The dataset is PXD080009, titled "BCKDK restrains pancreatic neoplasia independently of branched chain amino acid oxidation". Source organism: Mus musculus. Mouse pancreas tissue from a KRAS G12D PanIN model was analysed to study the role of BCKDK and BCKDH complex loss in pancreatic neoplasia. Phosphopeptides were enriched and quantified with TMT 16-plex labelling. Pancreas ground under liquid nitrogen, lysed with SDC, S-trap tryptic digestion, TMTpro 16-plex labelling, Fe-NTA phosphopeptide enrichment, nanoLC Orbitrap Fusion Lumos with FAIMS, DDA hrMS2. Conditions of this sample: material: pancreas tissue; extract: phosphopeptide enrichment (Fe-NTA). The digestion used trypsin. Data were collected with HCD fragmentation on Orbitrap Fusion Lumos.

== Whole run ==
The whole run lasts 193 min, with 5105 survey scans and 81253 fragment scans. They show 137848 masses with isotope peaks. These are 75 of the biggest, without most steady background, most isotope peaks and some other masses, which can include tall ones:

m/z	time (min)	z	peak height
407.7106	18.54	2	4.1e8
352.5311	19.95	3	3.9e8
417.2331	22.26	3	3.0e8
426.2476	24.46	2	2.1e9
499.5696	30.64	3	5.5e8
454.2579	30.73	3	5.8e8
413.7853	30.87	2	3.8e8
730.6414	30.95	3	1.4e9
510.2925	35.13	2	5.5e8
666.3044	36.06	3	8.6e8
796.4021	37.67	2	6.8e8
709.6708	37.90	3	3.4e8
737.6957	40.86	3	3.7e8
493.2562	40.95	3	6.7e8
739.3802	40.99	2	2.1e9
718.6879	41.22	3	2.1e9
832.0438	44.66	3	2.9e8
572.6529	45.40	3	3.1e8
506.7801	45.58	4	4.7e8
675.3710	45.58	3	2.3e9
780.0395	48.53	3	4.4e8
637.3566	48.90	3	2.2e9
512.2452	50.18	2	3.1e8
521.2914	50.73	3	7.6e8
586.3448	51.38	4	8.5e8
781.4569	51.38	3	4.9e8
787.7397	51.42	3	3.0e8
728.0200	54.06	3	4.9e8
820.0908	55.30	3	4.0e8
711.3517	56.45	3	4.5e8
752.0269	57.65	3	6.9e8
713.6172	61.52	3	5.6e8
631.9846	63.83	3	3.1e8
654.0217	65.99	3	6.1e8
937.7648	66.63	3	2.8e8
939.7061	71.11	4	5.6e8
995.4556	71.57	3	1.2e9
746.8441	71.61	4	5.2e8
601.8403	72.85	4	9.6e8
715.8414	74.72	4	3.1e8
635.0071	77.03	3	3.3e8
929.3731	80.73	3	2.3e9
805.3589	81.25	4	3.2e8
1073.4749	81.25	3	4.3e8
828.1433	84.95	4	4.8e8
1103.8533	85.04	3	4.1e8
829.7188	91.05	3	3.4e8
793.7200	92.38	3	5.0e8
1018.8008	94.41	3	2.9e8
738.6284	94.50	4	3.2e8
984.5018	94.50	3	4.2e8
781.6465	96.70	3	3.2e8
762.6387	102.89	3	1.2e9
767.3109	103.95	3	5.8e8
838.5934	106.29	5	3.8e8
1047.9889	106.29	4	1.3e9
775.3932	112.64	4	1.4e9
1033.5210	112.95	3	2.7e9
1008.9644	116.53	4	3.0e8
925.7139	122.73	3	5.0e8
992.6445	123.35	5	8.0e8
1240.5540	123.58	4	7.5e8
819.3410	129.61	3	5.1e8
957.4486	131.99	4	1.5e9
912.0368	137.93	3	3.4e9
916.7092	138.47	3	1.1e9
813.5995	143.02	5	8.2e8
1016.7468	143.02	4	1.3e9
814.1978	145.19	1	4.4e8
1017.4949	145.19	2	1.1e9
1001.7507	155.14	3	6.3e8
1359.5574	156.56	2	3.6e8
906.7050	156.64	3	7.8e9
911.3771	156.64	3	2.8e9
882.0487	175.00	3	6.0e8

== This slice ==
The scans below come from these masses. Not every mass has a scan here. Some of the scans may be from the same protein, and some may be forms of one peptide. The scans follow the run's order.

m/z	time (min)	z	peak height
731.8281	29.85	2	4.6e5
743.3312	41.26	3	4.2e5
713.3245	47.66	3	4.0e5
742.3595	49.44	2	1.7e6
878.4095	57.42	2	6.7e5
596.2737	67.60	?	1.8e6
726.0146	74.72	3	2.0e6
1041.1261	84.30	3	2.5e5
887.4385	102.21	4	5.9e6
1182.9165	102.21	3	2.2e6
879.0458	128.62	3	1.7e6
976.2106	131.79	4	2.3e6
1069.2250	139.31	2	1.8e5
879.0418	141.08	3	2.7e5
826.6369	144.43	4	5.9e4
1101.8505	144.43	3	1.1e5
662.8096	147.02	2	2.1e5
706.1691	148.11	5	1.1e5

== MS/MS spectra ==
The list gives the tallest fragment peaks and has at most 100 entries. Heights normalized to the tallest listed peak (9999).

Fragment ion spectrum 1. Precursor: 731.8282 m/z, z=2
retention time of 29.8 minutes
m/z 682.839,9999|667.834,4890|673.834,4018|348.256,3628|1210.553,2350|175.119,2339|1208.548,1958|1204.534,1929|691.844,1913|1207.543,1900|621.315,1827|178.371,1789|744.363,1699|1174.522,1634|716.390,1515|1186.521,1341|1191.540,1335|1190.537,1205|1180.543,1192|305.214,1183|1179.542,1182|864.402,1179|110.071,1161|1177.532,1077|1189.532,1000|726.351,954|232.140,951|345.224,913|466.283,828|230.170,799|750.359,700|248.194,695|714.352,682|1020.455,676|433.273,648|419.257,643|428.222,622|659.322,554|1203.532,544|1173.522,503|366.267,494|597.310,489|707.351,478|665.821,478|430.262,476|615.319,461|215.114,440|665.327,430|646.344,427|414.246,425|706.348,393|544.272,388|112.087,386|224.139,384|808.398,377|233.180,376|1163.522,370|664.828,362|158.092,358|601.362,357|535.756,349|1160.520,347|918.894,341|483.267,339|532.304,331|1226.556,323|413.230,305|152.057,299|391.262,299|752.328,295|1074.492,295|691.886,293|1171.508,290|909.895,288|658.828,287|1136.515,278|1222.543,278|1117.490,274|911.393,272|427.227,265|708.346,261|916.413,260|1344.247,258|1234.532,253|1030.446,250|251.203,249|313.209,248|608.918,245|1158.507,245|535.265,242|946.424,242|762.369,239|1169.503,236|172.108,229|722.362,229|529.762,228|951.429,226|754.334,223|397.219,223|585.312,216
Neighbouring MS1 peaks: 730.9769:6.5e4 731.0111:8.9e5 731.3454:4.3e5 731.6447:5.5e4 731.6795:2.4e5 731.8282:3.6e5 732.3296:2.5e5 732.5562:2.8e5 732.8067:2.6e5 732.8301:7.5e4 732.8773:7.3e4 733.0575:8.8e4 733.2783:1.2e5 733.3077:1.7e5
Ranked matches: {"[TMTpro]-NSDENSS[Phospho]IGR": 0.98}
Annotated peaks: 175.119 -> y1+; 232.140 -> y2+; 345.224 -> y3+; 419.257 -> b1+; 621.315 -> b3+; 750.359 -> b4+; 864.402 -> b5+; 951.429 -> b6+; 158.092 -> y1-NH3+; 215.114 -> y2-NH3+; 414.246 -> y4-H3PO4+; 615.319 -> y6-H3PO4+; 744.363 -> y7-H3PO4+; 946.424 -> y9-H3PO4+; 1020.455 -> b7-H3PO4+; 391.262 -> a1+; 722.362 -> a4+; 682.839 -> parent-H3PO4++; 112.087 -> Imm-R-NH3; 305.214 -> whole tag

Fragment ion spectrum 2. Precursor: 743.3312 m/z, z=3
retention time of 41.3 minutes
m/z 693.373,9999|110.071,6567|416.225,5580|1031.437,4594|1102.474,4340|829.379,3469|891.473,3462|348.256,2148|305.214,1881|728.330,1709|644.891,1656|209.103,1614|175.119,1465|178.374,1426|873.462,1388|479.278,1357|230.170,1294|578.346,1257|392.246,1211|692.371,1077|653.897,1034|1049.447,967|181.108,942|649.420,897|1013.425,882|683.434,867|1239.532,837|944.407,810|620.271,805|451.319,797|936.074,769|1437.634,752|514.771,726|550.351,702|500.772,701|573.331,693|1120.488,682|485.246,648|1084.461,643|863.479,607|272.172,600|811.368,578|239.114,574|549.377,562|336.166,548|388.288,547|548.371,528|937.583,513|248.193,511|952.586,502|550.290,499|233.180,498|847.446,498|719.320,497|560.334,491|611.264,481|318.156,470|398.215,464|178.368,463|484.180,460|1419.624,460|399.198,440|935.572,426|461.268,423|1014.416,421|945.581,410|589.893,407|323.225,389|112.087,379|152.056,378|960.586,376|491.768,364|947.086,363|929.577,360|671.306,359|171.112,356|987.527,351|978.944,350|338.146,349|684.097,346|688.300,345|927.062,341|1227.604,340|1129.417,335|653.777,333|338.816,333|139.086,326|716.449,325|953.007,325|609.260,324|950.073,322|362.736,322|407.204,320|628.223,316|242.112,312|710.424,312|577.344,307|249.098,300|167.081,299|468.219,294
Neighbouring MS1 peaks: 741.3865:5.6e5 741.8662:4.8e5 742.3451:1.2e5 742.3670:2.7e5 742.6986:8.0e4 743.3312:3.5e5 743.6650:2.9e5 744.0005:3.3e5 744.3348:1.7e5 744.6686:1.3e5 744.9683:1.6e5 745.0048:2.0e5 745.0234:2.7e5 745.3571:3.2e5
Ranked matches: {"[TMTpro]-SSVDPTHASDTGGES[Phospho]PGSR": 0.99}
Annotated peaks: 175.119 -> y1+; 416.225 -> y4+; 1129.417 -> y11+; 392.246 -> b1+; 479.278 -> b2+; 578.346 -> b3+; 693.373 -> b4+; 891.473 -> b6+; 514.771 -> b7++; 550.290 -> b8++; 398.215 -> y4-H2O+; 399.198 -> y4-NH3+; 485.246 -> y5-H3PO4+; 671.306 -> y7-H3PO4+; 728.330 -> y8-H3PO4+; 829.379 -> y9-H3PO4+; 944.407 -> y10-H3PO4+; 1031.437 -> y11-H3PO4+; 1102.474 -> y12-H3PO4+; 1239.532 -> y13-H3PO4+; 620.271 -> y13-H3PO4++; 1437.634 -> y15-H3PO4+; 719.320 -> y15-H3PO4++; 461.268 -> b2-H2O+; 560.334 -> b3-H2O+; 873.462 -> b6-H2O+; 550.351 -> a3+; 863.479 -> a6+; 181.108 -> int(HA-CO); 209.103 -> int(HA); 239.114 -> int(TH); 242.112 -> int(PGS); 318.156 -> int(PTH-H2O); 336.166 -> int(PTH); 407.204 -> int(PTHA); 609.260 -> int(PTHASD); 110.071 -> Imm-H; 112.087 -> Imm-R-NH3; 305.214 -> whole tag

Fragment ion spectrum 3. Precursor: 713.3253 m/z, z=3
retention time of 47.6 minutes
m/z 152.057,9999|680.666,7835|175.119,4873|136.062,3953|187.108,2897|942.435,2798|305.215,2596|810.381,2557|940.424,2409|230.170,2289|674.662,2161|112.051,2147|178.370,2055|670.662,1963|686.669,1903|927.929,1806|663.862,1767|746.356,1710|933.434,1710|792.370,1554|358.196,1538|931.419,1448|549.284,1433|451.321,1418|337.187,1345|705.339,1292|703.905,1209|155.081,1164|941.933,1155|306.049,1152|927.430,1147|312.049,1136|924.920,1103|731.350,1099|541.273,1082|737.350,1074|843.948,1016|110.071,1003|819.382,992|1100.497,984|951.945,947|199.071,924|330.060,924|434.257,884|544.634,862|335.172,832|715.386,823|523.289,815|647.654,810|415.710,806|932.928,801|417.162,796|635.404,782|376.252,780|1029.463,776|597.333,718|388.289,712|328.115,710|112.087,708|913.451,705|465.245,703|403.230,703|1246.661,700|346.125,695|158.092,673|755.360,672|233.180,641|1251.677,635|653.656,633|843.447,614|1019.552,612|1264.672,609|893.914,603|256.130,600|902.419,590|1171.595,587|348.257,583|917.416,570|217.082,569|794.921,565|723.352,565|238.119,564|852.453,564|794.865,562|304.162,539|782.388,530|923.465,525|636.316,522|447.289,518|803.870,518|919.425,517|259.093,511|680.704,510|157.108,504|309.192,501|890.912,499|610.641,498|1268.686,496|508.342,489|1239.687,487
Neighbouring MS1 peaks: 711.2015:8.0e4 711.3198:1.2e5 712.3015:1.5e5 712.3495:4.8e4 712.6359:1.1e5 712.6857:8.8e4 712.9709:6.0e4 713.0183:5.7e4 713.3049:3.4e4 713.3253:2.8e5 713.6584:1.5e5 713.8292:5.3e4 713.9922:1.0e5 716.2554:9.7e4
Ranked matches: {"[TMTpro]-EDSSSLASEDRSS[Phospho]VER": 0.60, "[TMTpro]-EDSSSLASEDRS[Phospho]SVER": 0.35}
Annotated peaks under the best match: 175.119 -> y1+; 304.162 -> y2+; 403.230 -> y3+; 434.257 -> b1+; 549.284 -> b2+; 636.316 -> b3+; 723.352 -> b4+; 810.381 -> b5+; 923.465 -> b6+; 157.108 -> y1-H2O+; 158.092 -> y1-NH3+; 715.386 -> y6-H3PO4+; 358.196 -> y6-H3PO4++; 415.710 -> y7-H3PO4++; 746.356 -> y14-H3PO4++; 803.870 -> y15-H3PO4++; 705.339 -> b4-H2O+; 792.370 -> b5-H2O+; 819.382 -> b13-H3PO4++; 933.434 -> b15-H3PO4++; 782.388 -> a5+; 680.666 -> parent-H3PO4+++; 112.087 -> Imm-R-NH3; 305.215 -> whole tag

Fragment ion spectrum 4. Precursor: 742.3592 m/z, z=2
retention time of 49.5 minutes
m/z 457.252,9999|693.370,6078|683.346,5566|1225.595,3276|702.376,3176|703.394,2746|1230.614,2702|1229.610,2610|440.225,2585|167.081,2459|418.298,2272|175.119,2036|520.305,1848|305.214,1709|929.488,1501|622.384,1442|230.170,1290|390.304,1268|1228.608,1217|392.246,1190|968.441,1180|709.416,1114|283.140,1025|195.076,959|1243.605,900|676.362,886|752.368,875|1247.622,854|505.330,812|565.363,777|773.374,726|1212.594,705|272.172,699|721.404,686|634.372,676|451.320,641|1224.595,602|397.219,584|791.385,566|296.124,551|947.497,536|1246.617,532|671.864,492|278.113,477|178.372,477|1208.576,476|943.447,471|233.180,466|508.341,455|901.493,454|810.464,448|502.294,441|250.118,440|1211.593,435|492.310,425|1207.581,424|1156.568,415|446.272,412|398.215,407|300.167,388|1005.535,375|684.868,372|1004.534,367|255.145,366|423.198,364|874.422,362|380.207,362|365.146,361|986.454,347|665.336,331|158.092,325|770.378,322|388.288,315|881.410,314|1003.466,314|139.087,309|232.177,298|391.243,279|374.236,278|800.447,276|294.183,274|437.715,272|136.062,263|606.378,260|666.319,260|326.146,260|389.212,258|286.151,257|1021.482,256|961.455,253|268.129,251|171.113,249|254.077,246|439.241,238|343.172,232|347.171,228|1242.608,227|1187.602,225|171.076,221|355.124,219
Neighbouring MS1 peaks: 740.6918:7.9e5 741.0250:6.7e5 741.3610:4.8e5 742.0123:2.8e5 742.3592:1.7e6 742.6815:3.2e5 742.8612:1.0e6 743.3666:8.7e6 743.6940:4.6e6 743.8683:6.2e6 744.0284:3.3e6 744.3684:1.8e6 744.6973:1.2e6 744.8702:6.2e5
Ranked matches: {"[TMTpro]-ISES[Phospho]PEPGQR": 0.99}
Annotated peaks: 175.119 -> y1+; 457.252 -> y4+; 683.346 -> y6+; 418.298 -> b1+; 505.330 -> b2+; 634.372 -> b3+; 158.092 -> y1-NH3+; 286.151 -> y2-NH3+; 343.172 -> y3-NH3+; 439.241 -> y4-H2O+; 440.225 -> y4-NH3+; 665.336 -> y6-H2O+; 666.319 -> y6-NH3+; 752.368 -> y7-H3PO4+; 881.410 -> y8-H3PO4+; 968.441 -> y9-H3PO4+; 703.394 -> b4-H3PO4+; 800.447 -> b5-H3PO4+; 929.488 -> b6-H3PO4+; 390.304 -> a1+; 606.378 -> a3+; 693.370 -> parent-H3PO4++; 283.140 -> int(PGQ); 305.214 -> whole tag

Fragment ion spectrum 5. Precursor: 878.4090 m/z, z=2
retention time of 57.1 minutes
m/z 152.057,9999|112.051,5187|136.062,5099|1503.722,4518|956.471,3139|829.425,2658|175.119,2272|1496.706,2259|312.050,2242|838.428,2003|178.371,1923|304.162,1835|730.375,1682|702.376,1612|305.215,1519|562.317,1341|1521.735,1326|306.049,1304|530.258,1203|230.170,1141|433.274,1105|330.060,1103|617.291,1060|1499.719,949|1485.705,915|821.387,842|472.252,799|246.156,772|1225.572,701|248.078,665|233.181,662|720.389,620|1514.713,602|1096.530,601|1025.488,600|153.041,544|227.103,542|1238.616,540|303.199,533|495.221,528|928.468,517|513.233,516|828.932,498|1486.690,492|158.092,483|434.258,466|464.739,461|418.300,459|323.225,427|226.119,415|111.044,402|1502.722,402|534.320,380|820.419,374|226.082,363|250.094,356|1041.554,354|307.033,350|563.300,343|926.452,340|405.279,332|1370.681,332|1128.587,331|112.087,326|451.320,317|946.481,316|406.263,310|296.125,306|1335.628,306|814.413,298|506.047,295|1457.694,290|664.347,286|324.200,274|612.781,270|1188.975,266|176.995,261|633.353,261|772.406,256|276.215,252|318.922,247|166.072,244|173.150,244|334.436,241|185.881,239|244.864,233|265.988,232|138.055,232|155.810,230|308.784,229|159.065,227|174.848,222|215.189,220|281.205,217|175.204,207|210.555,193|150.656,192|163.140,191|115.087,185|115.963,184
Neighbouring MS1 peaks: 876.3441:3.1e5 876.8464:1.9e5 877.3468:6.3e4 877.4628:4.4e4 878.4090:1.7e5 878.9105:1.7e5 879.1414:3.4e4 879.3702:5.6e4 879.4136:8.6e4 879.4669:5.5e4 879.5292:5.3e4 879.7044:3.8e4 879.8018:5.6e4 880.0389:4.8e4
Ranked matches: {"[TMTpro]-QEAS[Phospho]PELSPEER": 0.99}
Annotated peaks: 175.119 -> y1+; 304.162 -> y2+; 530.258 -> y4+; 617.291 -> y5+; 730.375 -> y6+; 956.471 -> y8+; 433.274 -> b1+; 562.317 -> b2+; 633.353 -> b3+; 158.092 -> y1-NH3+; 513.233 -> y4-NH3+; 1025.488 -> y9-H3PO4+; 1096.530 -> y10-H3PO4+; 1225.572 -> y11-H3PO4+; 702.376 -> b4-H3PO4+; 928.468 -> b6-H3PO4+; 1041.554 -> b7-H3PO4+; 1128.587 -> b8-H3PO4+; 405.279 -> a1+; 534.320 -> a2+; 829.425 -> parent-H3PO4++; 112.087 -> Imm-R-NH3; 305.215 -> whole tag

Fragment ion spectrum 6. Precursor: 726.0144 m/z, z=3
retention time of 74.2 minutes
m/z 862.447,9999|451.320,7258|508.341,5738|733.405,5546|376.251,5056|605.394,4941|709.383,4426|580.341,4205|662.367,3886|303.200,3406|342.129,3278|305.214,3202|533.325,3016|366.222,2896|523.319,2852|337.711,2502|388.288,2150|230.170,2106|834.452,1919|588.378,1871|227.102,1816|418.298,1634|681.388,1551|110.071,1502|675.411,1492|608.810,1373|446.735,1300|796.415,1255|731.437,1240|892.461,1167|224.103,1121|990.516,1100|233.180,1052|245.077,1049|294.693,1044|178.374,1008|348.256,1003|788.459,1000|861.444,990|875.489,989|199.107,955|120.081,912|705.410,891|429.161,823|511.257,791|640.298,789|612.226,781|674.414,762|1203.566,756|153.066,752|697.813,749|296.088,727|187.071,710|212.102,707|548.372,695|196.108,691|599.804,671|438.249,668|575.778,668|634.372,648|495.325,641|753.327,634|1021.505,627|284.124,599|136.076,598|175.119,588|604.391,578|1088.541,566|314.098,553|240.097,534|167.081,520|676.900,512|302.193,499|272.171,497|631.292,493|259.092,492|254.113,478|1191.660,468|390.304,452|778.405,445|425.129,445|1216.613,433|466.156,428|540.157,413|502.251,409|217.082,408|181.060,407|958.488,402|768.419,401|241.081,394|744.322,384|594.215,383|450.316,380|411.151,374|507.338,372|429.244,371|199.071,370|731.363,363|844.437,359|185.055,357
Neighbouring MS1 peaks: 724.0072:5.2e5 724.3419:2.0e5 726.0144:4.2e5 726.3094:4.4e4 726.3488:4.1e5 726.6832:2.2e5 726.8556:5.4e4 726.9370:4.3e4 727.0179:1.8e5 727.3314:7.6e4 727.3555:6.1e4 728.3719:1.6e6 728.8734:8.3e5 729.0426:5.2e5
Ranked matches: {"[TMTpro]-LDEAEPEDSGGS[Phospho]PGK[TMTpro]": 0.99}
Annotated peaks: 451.320 -> y1+; 508.341 -> y2+; 605.394 -> y3+; 303.200 -> y3++; 418.298 -> b1+; 533.325 -> b2+; 662.367 -> b3+; 733.405 -> b4+; 862.447 -> b5+; 1088.541 -> b7+; 1203.566 -> b8+; 674.414 -> y4-H3PO4+; 337.711 -> y4-H3PO4++; 731.437 -> y5-H3PO4+; 366.222 -> y5-H3PO4++; 788.459 -> y6-H3PO4+; 875.489 -> y7-H3PO4+; 438.249 -> y7-H3PO4++; 990.516 -> y8-H3PO4+; 1216.613 -> y10-H3PO4+; 608.810 -> y10-H3PO4++; 844.437 -> b5-H2O+; 390.304 -> a1+; 634.372 -> a3+; 705.410 -> a4+; 834.452 -> a5+; 199.107 -> int(EP-CO); 217.082 -> int(DE-CO); 227.102 -> int(EP); 245.077 -> int(DE); 342.129 -> int(PED); 429.161 -> int(PEDS); 305.214 -> whole tag

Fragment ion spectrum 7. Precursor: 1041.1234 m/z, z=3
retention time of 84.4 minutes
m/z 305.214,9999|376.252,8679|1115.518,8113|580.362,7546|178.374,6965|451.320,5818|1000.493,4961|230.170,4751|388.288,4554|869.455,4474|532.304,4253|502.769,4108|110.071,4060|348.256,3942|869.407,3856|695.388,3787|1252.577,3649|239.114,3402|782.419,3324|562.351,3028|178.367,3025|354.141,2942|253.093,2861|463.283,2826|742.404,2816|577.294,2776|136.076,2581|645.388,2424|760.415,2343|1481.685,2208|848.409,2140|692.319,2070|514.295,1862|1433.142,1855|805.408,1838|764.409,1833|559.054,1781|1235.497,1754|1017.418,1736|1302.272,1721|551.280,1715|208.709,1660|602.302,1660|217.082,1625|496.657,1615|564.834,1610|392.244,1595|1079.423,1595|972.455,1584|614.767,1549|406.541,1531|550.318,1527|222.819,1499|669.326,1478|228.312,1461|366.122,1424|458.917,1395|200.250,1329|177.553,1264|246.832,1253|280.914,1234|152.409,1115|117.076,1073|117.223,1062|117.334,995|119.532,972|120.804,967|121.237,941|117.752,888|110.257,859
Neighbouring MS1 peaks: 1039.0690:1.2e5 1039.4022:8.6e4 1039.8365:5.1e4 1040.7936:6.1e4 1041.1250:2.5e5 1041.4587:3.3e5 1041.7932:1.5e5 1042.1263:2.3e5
Ranked matches: {"[TMTpro]-ASS[Phospho]IDS[Phospho]ASNTELQTHDMSSDEK[TMTpro]": 0.55, "[TMTpro]-ASS[Phospho]IDSAS[Phospho]NTELQTHDMSSDEK[TMTpro]": 0.15, "[TMTpro]-ASSIDS[Phospho]AS[Phospho]NTELQTHDMSSDEK[TMTpro]": 0.15, "[TMTpro]-ASSIDS[Phospho]ASNT[Phospho]ELQTHDMSSDEK[TMTpro]": 0.05}
Annotated peaks under the best match: 451.320 -> y1+; 580.362 -> y2+; 695.388 -> y3+; 782.419 -> y4+; 869.455 -> y5+; 1000.493 -> y6+; 1115.518 -> y7+; 1252.577 -> y8+; 1481.685 -> y10+; 376.252 -> b1+; 463.283 -> b2+; 562.351 -> y2-H2O+; 764.409 -> y4-H2O+; 532.304 -> b3-H3PO4+; 645.388 -> b4-H3PO4+; 760.415 -> b5-H3PO4+; 348.256 -> a1+; 239.114 -> int(TH); 253.093 -> int(HD); 354.141 -> int(THD); 110.071 -> Imm-H; 305.214 -> whole tag

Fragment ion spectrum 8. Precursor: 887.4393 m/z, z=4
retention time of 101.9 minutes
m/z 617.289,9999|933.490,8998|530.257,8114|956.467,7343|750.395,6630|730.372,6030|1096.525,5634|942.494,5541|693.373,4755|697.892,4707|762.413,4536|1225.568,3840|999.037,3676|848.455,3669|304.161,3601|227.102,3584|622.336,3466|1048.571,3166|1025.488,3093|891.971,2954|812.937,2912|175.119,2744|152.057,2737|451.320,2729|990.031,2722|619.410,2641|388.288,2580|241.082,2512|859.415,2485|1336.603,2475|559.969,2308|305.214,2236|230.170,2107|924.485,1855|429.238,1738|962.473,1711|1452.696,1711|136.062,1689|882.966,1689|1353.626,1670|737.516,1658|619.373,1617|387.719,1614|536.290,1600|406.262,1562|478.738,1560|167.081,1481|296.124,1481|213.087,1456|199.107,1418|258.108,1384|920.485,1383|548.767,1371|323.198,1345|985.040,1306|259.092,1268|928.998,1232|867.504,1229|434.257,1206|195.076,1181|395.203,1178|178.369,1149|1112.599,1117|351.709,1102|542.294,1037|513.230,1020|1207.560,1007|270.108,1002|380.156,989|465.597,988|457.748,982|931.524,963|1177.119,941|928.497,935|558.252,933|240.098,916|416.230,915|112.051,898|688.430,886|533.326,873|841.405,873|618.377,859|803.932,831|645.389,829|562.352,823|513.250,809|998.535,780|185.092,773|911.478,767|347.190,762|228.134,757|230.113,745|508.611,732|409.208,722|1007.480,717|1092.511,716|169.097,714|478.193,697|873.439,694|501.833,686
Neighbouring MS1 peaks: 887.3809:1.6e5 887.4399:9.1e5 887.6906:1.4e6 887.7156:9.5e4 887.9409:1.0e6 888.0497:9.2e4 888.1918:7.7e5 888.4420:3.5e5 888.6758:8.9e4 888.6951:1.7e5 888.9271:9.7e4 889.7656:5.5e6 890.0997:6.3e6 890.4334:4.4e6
Against scan 5, this peptide measures about 1790.92 Da heavier. The peaks in common include that scan's y1+, y2+, y4+, y5+, y6+ and y8+.
Ranked matches: {"[TMTpro]-TSEAGPDK[TMTpro]ETASTLVQEAS[Phospho]PELSPEER": 0.99}
Annotated peaks: 175.119 -> y1+; 304.161 -> y2+; 530.257 -> y4+; 617.289 -> y5+; 730.372 -> y6+; 859.415 -> y7+; 956.467 -> y8+; 478.738 -> y8++; 406.262 -> b1+; 622.336 -> b3+; 693.373 -> b4+; 750.395 -> b5+; 962.473 -> b7+; 697.892 -> b8++; 762.413 -> b9++; 812.937 -> b10++; 848.455 -> b11++; 891.971 -> b12++; 942.494 -> b13++; 999.037 -> b14++; 1048.571 -> b15++; 1112.599 -> b16++; 1177.119 -> b17++; 513.230 -> y4-NH3+; 841.405 -> y7-H2O+; 1025.488 -> y9-H3PO4+; 513.250 -> y9-H3PO4++; 1096.525 -> y10-H3PO4+; 548.767 -> y10-H3PO4++; 1225.568 -> y11-H3PO4+; 1353.626 -> y12-H3PO4+; 1452.696 -> y13-H3PO4+; 803.932 -> b10-H2O++; 882.966 -> b12-H2O++; 933.490 -> b13-H2O++; 990.031 -> b14-H2O++; 167.081 -> int(SP-H2O); 185.092 -> int(SP); 199.107 -> int(PE-CO); 213.087 -> int(PD); 227.102 -> int(PE); 228.134 -> int(VQ); 230.113 -> int(QE-CO); 240.098 -> int(QE-H2O); 241.082 -> int(EE-H2O); 258.108 -> int(QE); 259.092 -> int(EE); 270.108 -> int(GPD); 562.352 -> int(K[TMTpro]E); 645.389 -> int(PDK[TMTpro]); 305.214 -> whole tag

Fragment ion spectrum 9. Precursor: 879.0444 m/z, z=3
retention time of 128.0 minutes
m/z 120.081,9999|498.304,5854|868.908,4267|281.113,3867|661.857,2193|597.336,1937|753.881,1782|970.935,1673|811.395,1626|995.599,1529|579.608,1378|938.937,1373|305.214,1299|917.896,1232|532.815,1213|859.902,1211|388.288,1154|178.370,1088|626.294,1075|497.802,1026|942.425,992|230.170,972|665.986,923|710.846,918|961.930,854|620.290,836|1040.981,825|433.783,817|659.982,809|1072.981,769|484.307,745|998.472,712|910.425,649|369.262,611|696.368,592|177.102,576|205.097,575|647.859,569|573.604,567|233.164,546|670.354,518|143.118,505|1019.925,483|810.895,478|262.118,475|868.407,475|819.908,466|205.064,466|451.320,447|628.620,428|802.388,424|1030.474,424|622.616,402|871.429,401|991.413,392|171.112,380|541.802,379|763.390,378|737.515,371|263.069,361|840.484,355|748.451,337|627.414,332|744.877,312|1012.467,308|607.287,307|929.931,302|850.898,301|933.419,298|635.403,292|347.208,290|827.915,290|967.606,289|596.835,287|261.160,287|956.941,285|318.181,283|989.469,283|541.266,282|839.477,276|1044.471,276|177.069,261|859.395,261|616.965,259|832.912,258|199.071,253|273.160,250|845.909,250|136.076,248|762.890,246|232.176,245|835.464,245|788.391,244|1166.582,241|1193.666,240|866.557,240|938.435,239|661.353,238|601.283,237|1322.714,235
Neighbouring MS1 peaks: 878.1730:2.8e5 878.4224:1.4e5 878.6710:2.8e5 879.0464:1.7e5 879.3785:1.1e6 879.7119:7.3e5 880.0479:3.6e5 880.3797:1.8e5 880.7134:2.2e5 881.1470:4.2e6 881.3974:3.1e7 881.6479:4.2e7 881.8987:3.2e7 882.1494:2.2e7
Ranked matches: {"[TMTpro]-K[TMTpro]EEEDDY[Phospho]EAASDFY[Phospho]R": 0.35, "[TMTpro]-K[TMTpro]EEEDDY[Phospho]EAAS[Phospho]DFYR": 0.10, "none of these": 0.55}
Annotated peaks under the best match: 737.515 -> b1+; 369.262 -> b1++; 866.557 -> b2+; 433.783 -> b2++; 995.599 -> b3+; 498.304 -> b3++; 967.606 -> a3+; 120.081 -> Imm-F; 136.076 -> Imm-Y; 305.214 -> whole tag

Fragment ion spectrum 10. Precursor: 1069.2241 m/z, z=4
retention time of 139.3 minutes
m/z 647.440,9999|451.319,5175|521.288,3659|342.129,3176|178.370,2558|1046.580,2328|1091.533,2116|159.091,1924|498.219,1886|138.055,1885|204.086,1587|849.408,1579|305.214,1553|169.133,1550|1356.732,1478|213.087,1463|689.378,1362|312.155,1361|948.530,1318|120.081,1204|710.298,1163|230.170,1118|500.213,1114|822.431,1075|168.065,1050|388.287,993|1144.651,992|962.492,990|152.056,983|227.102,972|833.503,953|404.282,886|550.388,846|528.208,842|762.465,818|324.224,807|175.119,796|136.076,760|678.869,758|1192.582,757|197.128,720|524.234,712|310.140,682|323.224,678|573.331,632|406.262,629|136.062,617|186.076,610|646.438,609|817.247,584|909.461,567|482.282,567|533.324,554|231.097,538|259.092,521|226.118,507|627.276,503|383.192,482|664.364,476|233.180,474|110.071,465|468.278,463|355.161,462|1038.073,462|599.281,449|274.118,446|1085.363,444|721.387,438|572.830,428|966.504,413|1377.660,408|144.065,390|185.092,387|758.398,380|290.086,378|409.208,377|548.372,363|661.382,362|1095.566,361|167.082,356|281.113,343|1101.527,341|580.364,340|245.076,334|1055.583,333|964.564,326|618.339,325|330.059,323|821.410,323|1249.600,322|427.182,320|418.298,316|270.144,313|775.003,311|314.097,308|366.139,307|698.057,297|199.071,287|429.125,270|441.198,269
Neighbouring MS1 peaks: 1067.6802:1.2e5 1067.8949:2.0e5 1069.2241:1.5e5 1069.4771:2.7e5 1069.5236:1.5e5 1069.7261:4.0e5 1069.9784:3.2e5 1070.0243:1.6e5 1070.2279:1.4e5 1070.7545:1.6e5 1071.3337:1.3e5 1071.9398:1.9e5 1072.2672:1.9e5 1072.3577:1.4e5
Ranked matches: {"[TMTpro]-TDPAC[Carbamidomethyl]LETGQDS[Phospho]EDDSGEPEDWVPDPVDADPVK[TMTpro]": 0.55, "[TMTpro]-TDPAC[Carbamidomethyl]LETGQDSEDDS[Phospho]GEPEDWVPDPVDADPVK[TMTpro]": 0.40}
Annotated peaks under the best match: 451.319 -> y1+; 550.388 -> y2+; 647.440 -> y3+; 324.224 -> y3++; 762.465 -> y4+; 833.503 -> y5+; 948.530 -> y6+; 1144.651 -> y8+; 572.830 -> y8++; 1356.732 -> y10+; 678.869 -> y10++; 406.262 -> b1+; 521.288 -> b2+; 618.339 -> b3+; 689.378 -> b4+; 849.408 -> b5+; 962.492 -> b6+; 1091.533 -> b7+; 1192.582 -> b8+; 1249.600 -> b9+; 1377.660 -> b10+; 661.382 -> a4+; 821.410 -> a5+; 169.133 -> int(VP-CO); 185.092 -> int(DP-CO); 197.128 -> int(VP); 213.087 -> int(DP); 227.102 -> int(EP); 231.097 -> int(ET); 245.076 -> int(ED); 310.140 -> int(PDP); 312.155 -> int(VPD); 342.129 -> int(PED); 383.192 -> int(PVDA); 409.208 -> int(VPDP); 427.182 -> int(DPVD); 498.219 -> int(PVDAD); 524.234 -> int(PDPVD); 528.208 -> int(PEDW); 627.276 -> int(PEDWV); 159.091 -> Imm-W; 305.214 -> whole tag

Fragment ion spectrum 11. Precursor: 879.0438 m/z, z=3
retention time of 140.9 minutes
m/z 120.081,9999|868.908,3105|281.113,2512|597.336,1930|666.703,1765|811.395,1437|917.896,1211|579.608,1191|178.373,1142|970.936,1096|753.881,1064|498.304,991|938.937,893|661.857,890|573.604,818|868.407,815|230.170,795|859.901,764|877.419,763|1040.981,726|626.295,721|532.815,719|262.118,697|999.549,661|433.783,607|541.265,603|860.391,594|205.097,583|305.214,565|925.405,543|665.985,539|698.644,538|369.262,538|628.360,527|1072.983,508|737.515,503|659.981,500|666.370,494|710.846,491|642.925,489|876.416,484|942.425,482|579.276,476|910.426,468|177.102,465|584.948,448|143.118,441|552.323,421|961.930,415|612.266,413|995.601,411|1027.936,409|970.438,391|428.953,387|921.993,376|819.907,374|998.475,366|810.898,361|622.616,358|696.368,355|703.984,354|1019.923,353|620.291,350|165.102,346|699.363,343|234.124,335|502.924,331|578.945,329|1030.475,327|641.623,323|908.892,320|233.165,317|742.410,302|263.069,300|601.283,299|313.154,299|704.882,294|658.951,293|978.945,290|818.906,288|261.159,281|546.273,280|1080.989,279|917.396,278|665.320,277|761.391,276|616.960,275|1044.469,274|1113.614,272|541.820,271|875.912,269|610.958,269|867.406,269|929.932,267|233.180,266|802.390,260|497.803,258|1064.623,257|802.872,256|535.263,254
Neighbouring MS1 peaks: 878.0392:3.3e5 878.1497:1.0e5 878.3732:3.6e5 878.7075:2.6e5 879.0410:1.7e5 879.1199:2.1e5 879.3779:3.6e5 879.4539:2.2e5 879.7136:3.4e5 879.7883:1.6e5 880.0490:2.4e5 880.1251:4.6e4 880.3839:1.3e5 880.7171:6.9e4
Ranked matches: {"[TMTpro]-K[TMTpro]EEEDDY[Phospho]EAASDFY[Phospho]R": 0.40, "[TMTpro]-K[TMTpro]EEEDDY[Phospho]EAAS[Phospho]DFYR": 0.15, "none of these": 0.45}
Annotated peaks under the best match: 737.515 -> b1+; 369.262 -> b1++; 433.783 -> b2++; 995.601 -> b3+; 498.304 -> b3++; 120.081 -> Imm-F; 305.214 -> whole tag

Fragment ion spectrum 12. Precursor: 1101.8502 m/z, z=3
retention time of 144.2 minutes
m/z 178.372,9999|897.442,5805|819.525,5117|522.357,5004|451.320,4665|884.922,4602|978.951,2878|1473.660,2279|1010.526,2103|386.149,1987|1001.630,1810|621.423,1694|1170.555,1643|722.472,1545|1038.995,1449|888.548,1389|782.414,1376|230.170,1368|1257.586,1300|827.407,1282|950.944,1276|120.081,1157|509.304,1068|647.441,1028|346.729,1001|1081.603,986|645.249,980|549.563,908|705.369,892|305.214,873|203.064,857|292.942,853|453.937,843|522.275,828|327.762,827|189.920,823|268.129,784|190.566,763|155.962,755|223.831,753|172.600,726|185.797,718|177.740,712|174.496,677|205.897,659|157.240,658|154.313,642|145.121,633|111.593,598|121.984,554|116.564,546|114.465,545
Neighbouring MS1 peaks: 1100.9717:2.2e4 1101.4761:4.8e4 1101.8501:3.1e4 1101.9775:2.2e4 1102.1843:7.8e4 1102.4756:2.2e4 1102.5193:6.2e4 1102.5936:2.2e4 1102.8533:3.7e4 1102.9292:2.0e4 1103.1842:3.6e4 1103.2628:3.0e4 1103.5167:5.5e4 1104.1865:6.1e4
Ranked matches: {"[TMTpro]-GFWSDIC[Carbamidomethyl]STDSPC[Carbamidomethyl]QMQLS[Phospho]PTVAK[TMTpro]": 0.99}
Annotated peaks: 451.320 -> y1+; 522.357 -> y2+; 621.423 -> y3+; 722.472 -> y4+; 819.525 -> y5+; 509.304 -> b2+; 782.414 -> b4+; 897.442 -> b5+; 1010.526 -> b6+; 1170.555 -> b7+; 1257.586 -> b8+; 1473.660 -> b10+; 888.548 -> y6-H3PO4+; 1001.630 -> y7-H3PO4+; 1081.603 -> y7-H2O+; 386.149 -> int(PC[Carbamidomethyl]Q); 645.249 -> int(PC[Carbamidomethyl]QMQ); 120.081 -> Imm-F; 305.214 -> whole tag

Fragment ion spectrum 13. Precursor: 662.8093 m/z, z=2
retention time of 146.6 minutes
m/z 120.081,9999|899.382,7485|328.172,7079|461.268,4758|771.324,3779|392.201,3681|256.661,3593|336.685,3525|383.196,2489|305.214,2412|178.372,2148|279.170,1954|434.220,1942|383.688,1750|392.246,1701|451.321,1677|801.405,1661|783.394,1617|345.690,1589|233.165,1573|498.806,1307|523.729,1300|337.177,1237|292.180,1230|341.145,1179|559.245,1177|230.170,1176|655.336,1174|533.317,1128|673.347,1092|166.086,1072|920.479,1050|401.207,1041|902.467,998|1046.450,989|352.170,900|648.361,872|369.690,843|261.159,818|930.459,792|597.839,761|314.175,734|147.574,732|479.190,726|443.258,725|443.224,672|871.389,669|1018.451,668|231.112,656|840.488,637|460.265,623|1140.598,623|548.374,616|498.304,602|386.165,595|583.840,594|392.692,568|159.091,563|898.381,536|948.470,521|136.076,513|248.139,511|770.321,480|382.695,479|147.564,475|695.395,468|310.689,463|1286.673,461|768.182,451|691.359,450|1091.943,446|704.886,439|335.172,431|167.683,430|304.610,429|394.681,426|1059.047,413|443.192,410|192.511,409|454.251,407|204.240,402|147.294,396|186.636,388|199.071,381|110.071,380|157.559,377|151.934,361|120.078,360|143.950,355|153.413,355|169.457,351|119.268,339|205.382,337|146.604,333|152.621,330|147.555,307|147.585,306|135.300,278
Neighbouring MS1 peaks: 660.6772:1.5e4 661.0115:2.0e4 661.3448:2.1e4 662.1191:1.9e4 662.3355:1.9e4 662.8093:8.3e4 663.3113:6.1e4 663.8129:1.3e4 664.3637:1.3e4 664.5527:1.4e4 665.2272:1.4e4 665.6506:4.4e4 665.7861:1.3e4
Ranked matches: {"[TMTpro]-SS[Phospho]PDQFLF": 0.99}
Annotated peaks: 166.086 -> y1+; 279.170 -> y2+; 392.246 -> b1+; 559.245 -> b2+; 771.324 -> b4+; 899.382 -> b5+; 1046.450 -> b6+; 261.159 -> y2-H2O+; 461.268 -> b2-H3PO4+; 673.347 -> b4-H3PO4+; 801.405 -> b5-H3PO4+; 948.470 -> b6-H3PO4+; 871.389 -> a5+; 1018.451 -> a6+; 341.145 -> int(PDQ); 120.081 -> Imm-F; 305.214 -> whole tag

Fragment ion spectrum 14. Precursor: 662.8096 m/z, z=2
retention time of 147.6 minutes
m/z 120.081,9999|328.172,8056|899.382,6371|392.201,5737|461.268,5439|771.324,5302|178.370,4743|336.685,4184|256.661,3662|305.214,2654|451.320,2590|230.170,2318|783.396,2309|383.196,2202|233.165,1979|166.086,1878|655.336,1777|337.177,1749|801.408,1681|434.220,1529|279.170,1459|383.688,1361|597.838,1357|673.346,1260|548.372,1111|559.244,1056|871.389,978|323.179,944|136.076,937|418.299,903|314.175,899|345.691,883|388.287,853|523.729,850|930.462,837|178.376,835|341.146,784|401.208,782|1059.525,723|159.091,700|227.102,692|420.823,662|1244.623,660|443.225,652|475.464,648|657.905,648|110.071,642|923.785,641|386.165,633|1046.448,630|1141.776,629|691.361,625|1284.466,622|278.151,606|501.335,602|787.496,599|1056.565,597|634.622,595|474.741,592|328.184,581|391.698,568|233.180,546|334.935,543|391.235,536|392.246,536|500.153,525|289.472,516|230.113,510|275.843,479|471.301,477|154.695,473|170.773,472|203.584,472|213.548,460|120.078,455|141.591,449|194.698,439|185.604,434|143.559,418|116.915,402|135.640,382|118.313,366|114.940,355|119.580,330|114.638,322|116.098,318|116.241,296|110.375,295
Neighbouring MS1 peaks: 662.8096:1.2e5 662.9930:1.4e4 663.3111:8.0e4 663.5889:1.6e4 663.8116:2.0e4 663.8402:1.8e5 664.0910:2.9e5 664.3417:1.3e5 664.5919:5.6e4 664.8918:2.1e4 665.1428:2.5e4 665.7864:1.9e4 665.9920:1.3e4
The same precursor as scan 13. Shared peaks include that scan's b1+, b2+, b4+, b5+, b6+, y1+ and y2+.
Ranked matches: {"[TMTpro]-SS[Phospho]PDQFLF": 0.99}
Annotated peaks: 166.086 -> y1+; 279.170 -> y2+; 392.246 -> b1+; 559.244 -> b2+; 771.324 -> b4+; 899.382 -> b5+; 1046.448 -> b6+; 461.268 -> b2-H3PO4+; 673.346 -> b4-H3PO4+; 801.408 -> b5-H3PO4+; 871.389 -> a5+; 341.146 -> int(PDQ); 120.081 -> Imm-F; 305.214 -> whole tag

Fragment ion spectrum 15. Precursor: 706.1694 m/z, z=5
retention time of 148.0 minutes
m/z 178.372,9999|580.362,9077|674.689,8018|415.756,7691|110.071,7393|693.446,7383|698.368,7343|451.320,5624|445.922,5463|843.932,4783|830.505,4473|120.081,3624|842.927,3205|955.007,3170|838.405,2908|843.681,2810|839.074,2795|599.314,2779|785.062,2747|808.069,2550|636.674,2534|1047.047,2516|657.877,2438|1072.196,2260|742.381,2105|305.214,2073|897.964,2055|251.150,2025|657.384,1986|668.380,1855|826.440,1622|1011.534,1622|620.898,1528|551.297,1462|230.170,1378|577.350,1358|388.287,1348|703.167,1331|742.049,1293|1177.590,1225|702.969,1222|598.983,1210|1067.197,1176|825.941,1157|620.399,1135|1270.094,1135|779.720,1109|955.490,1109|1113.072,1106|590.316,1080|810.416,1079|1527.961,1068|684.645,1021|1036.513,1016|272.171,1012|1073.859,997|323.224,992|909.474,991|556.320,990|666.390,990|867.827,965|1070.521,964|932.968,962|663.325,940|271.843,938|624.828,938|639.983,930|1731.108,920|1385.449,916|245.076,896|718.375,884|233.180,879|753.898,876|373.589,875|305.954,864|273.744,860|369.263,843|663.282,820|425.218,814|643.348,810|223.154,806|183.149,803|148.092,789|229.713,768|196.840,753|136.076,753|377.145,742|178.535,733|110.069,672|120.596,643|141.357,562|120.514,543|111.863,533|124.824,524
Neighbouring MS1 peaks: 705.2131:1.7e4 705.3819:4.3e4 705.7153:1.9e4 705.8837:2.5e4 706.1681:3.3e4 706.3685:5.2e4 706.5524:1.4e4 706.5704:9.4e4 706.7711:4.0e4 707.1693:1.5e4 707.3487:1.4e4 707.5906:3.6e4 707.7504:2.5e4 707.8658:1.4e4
Ranked matches: {"[TMTpro]-K[TMTpro]PDRDDWESGLNAMEC[Carbamidomethyl]ALHLEK[TMTpro]": 0.99}
Annotated peaks: 451.320 -> y1+; 580.362 -> y2+; 693.446 -> y3+; 830.505 -> y4+; 415.756 -> y4++; 810.416 -> y11++; 369.263 -> b1++; 668.380 -> b6++; 445.922 -> b6+++; 825.941 -> b8++; 897.964 -> b10++; 598.983 -> b10+++; 636.674 -> b11+++; 1011.534 -> b12++; 674.689 -> b12+++; 1047.047 -> b13++; 698.368 -> b13+++; 742.049 -> b14+++; 785.062 -> b15+++; 838.405 -> b16+++; 643.348 -> y8-H2O++; 223.154 -> int(LH-CO); 251.150 -> int(LH); 110.071 -> Imm-H; 305.214 -> whole tag; 742.381 -> b14+++ isotope; 826.440 -> b8++ isotope

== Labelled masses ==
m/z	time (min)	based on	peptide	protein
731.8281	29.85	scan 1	[TMTpro]-NSDENSS[Phospho]IGR	Lrba
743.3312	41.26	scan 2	[TMTpro]-SSVDPTHASDTGGES[Phospho]PGSR	Lrba
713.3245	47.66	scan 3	[TMTpro]-EDSSSLASEDRSS[Phospho]VER (site uncertain)	Bach1
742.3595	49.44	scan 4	[TMTpro]-ISES[Phospho]PEPGQR	Bach1
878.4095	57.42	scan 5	[TMTpro]-QEAS[Phospho]PELSPEER	Chlsn
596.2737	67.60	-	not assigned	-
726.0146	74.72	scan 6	[TMTpro]-LDEAEPEDSGGS[Phospho]PGK[TMTpro]	Chlsn
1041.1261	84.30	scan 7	[TMTpro]-ASS[Phospho]IDS[Phospho]ASNTELQTHDMSSDEK[TMTpro] (site uncertain)	Lrba
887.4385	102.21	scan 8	[TMTpro]-TSEAGPDK[TMTpro]ETASTLVQEAS[Phospho]PELSPEER	Chlsn
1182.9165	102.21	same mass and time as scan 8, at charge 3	[TMTpro]-TSEAGPDK[TMTpro]ETASTLVQEAS[Phospho]PELSPEER	Chlsn
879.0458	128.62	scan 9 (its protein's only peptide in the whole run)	[TMTpro]-K[TMTpro]EEEDDY[Phospho]EAASDFY[Phospho]R (only a guess)	Rps6kc1, if the peptide is right (rests on one peptide)
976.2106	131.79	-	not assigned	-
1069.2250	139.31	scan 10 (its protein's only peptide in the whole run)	[TMTpro]-TDPAC[Carbamidomethyl]LETGQDS[Phospho]EDDSGEPEDWVPDPVDADPVK[TMTpro] (site uncertain)	Anapc2 (rests on one peptide)
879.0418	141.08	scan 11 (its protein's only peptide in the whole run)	[TMTpro]-K[TMTpro]EEEDDY[Phospho]EAASDFY[Phospho]R (only a guess)	Rps6kc1, if the peptide is right (rests on one peptide)
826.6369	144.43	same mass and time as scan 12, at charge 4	[TMTpro]-GFWSDIC[Carbamidomethyl]STDSPC[Carbamidomethyl]QMQLS[Phospho]PTVAK[TMTpro]	Bach1
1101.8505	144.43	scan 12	[TMTpro]-GFWSDIC[Carbamidomethyl]STDSPC[Carbamidomethyl]QMQLS[Phospho]PTVAK[TMTpro]	Bach1
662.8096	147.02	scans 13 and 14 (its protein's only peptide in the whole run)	[TMTpro]-SS[Phospho]PDQFLF	Rps6kc1 (rests on one peptide)
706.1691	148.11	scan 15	[TMTpro]-K[TMTpro]PDRDDWESGLNAMEC[Carbamidomethyl]ALHLEK[TMTpro]	Fth1

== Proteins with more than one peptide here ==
- Scans 1, 2 and 7: 3 peptides of Lipopolysaccharide-responsive and beige-like anchor protein (Lrba, Q9ESE1). These scans cover residues 988-1019 and 1756-1774 of its 2856 residues.
- Scans 3, 4 and 12: 3 peptides of Transcription regulator protein BACH1 (Bach1, P97302). These scans cover residues 378-393, 402-424 and 445-454 of its 739 residues.
- Scans 5, 6 and 8: 3 peptides of Cholesin (Chlsn, Q9CXL3). These scans cover residues 30-56 and 169-183 of its 195 residues.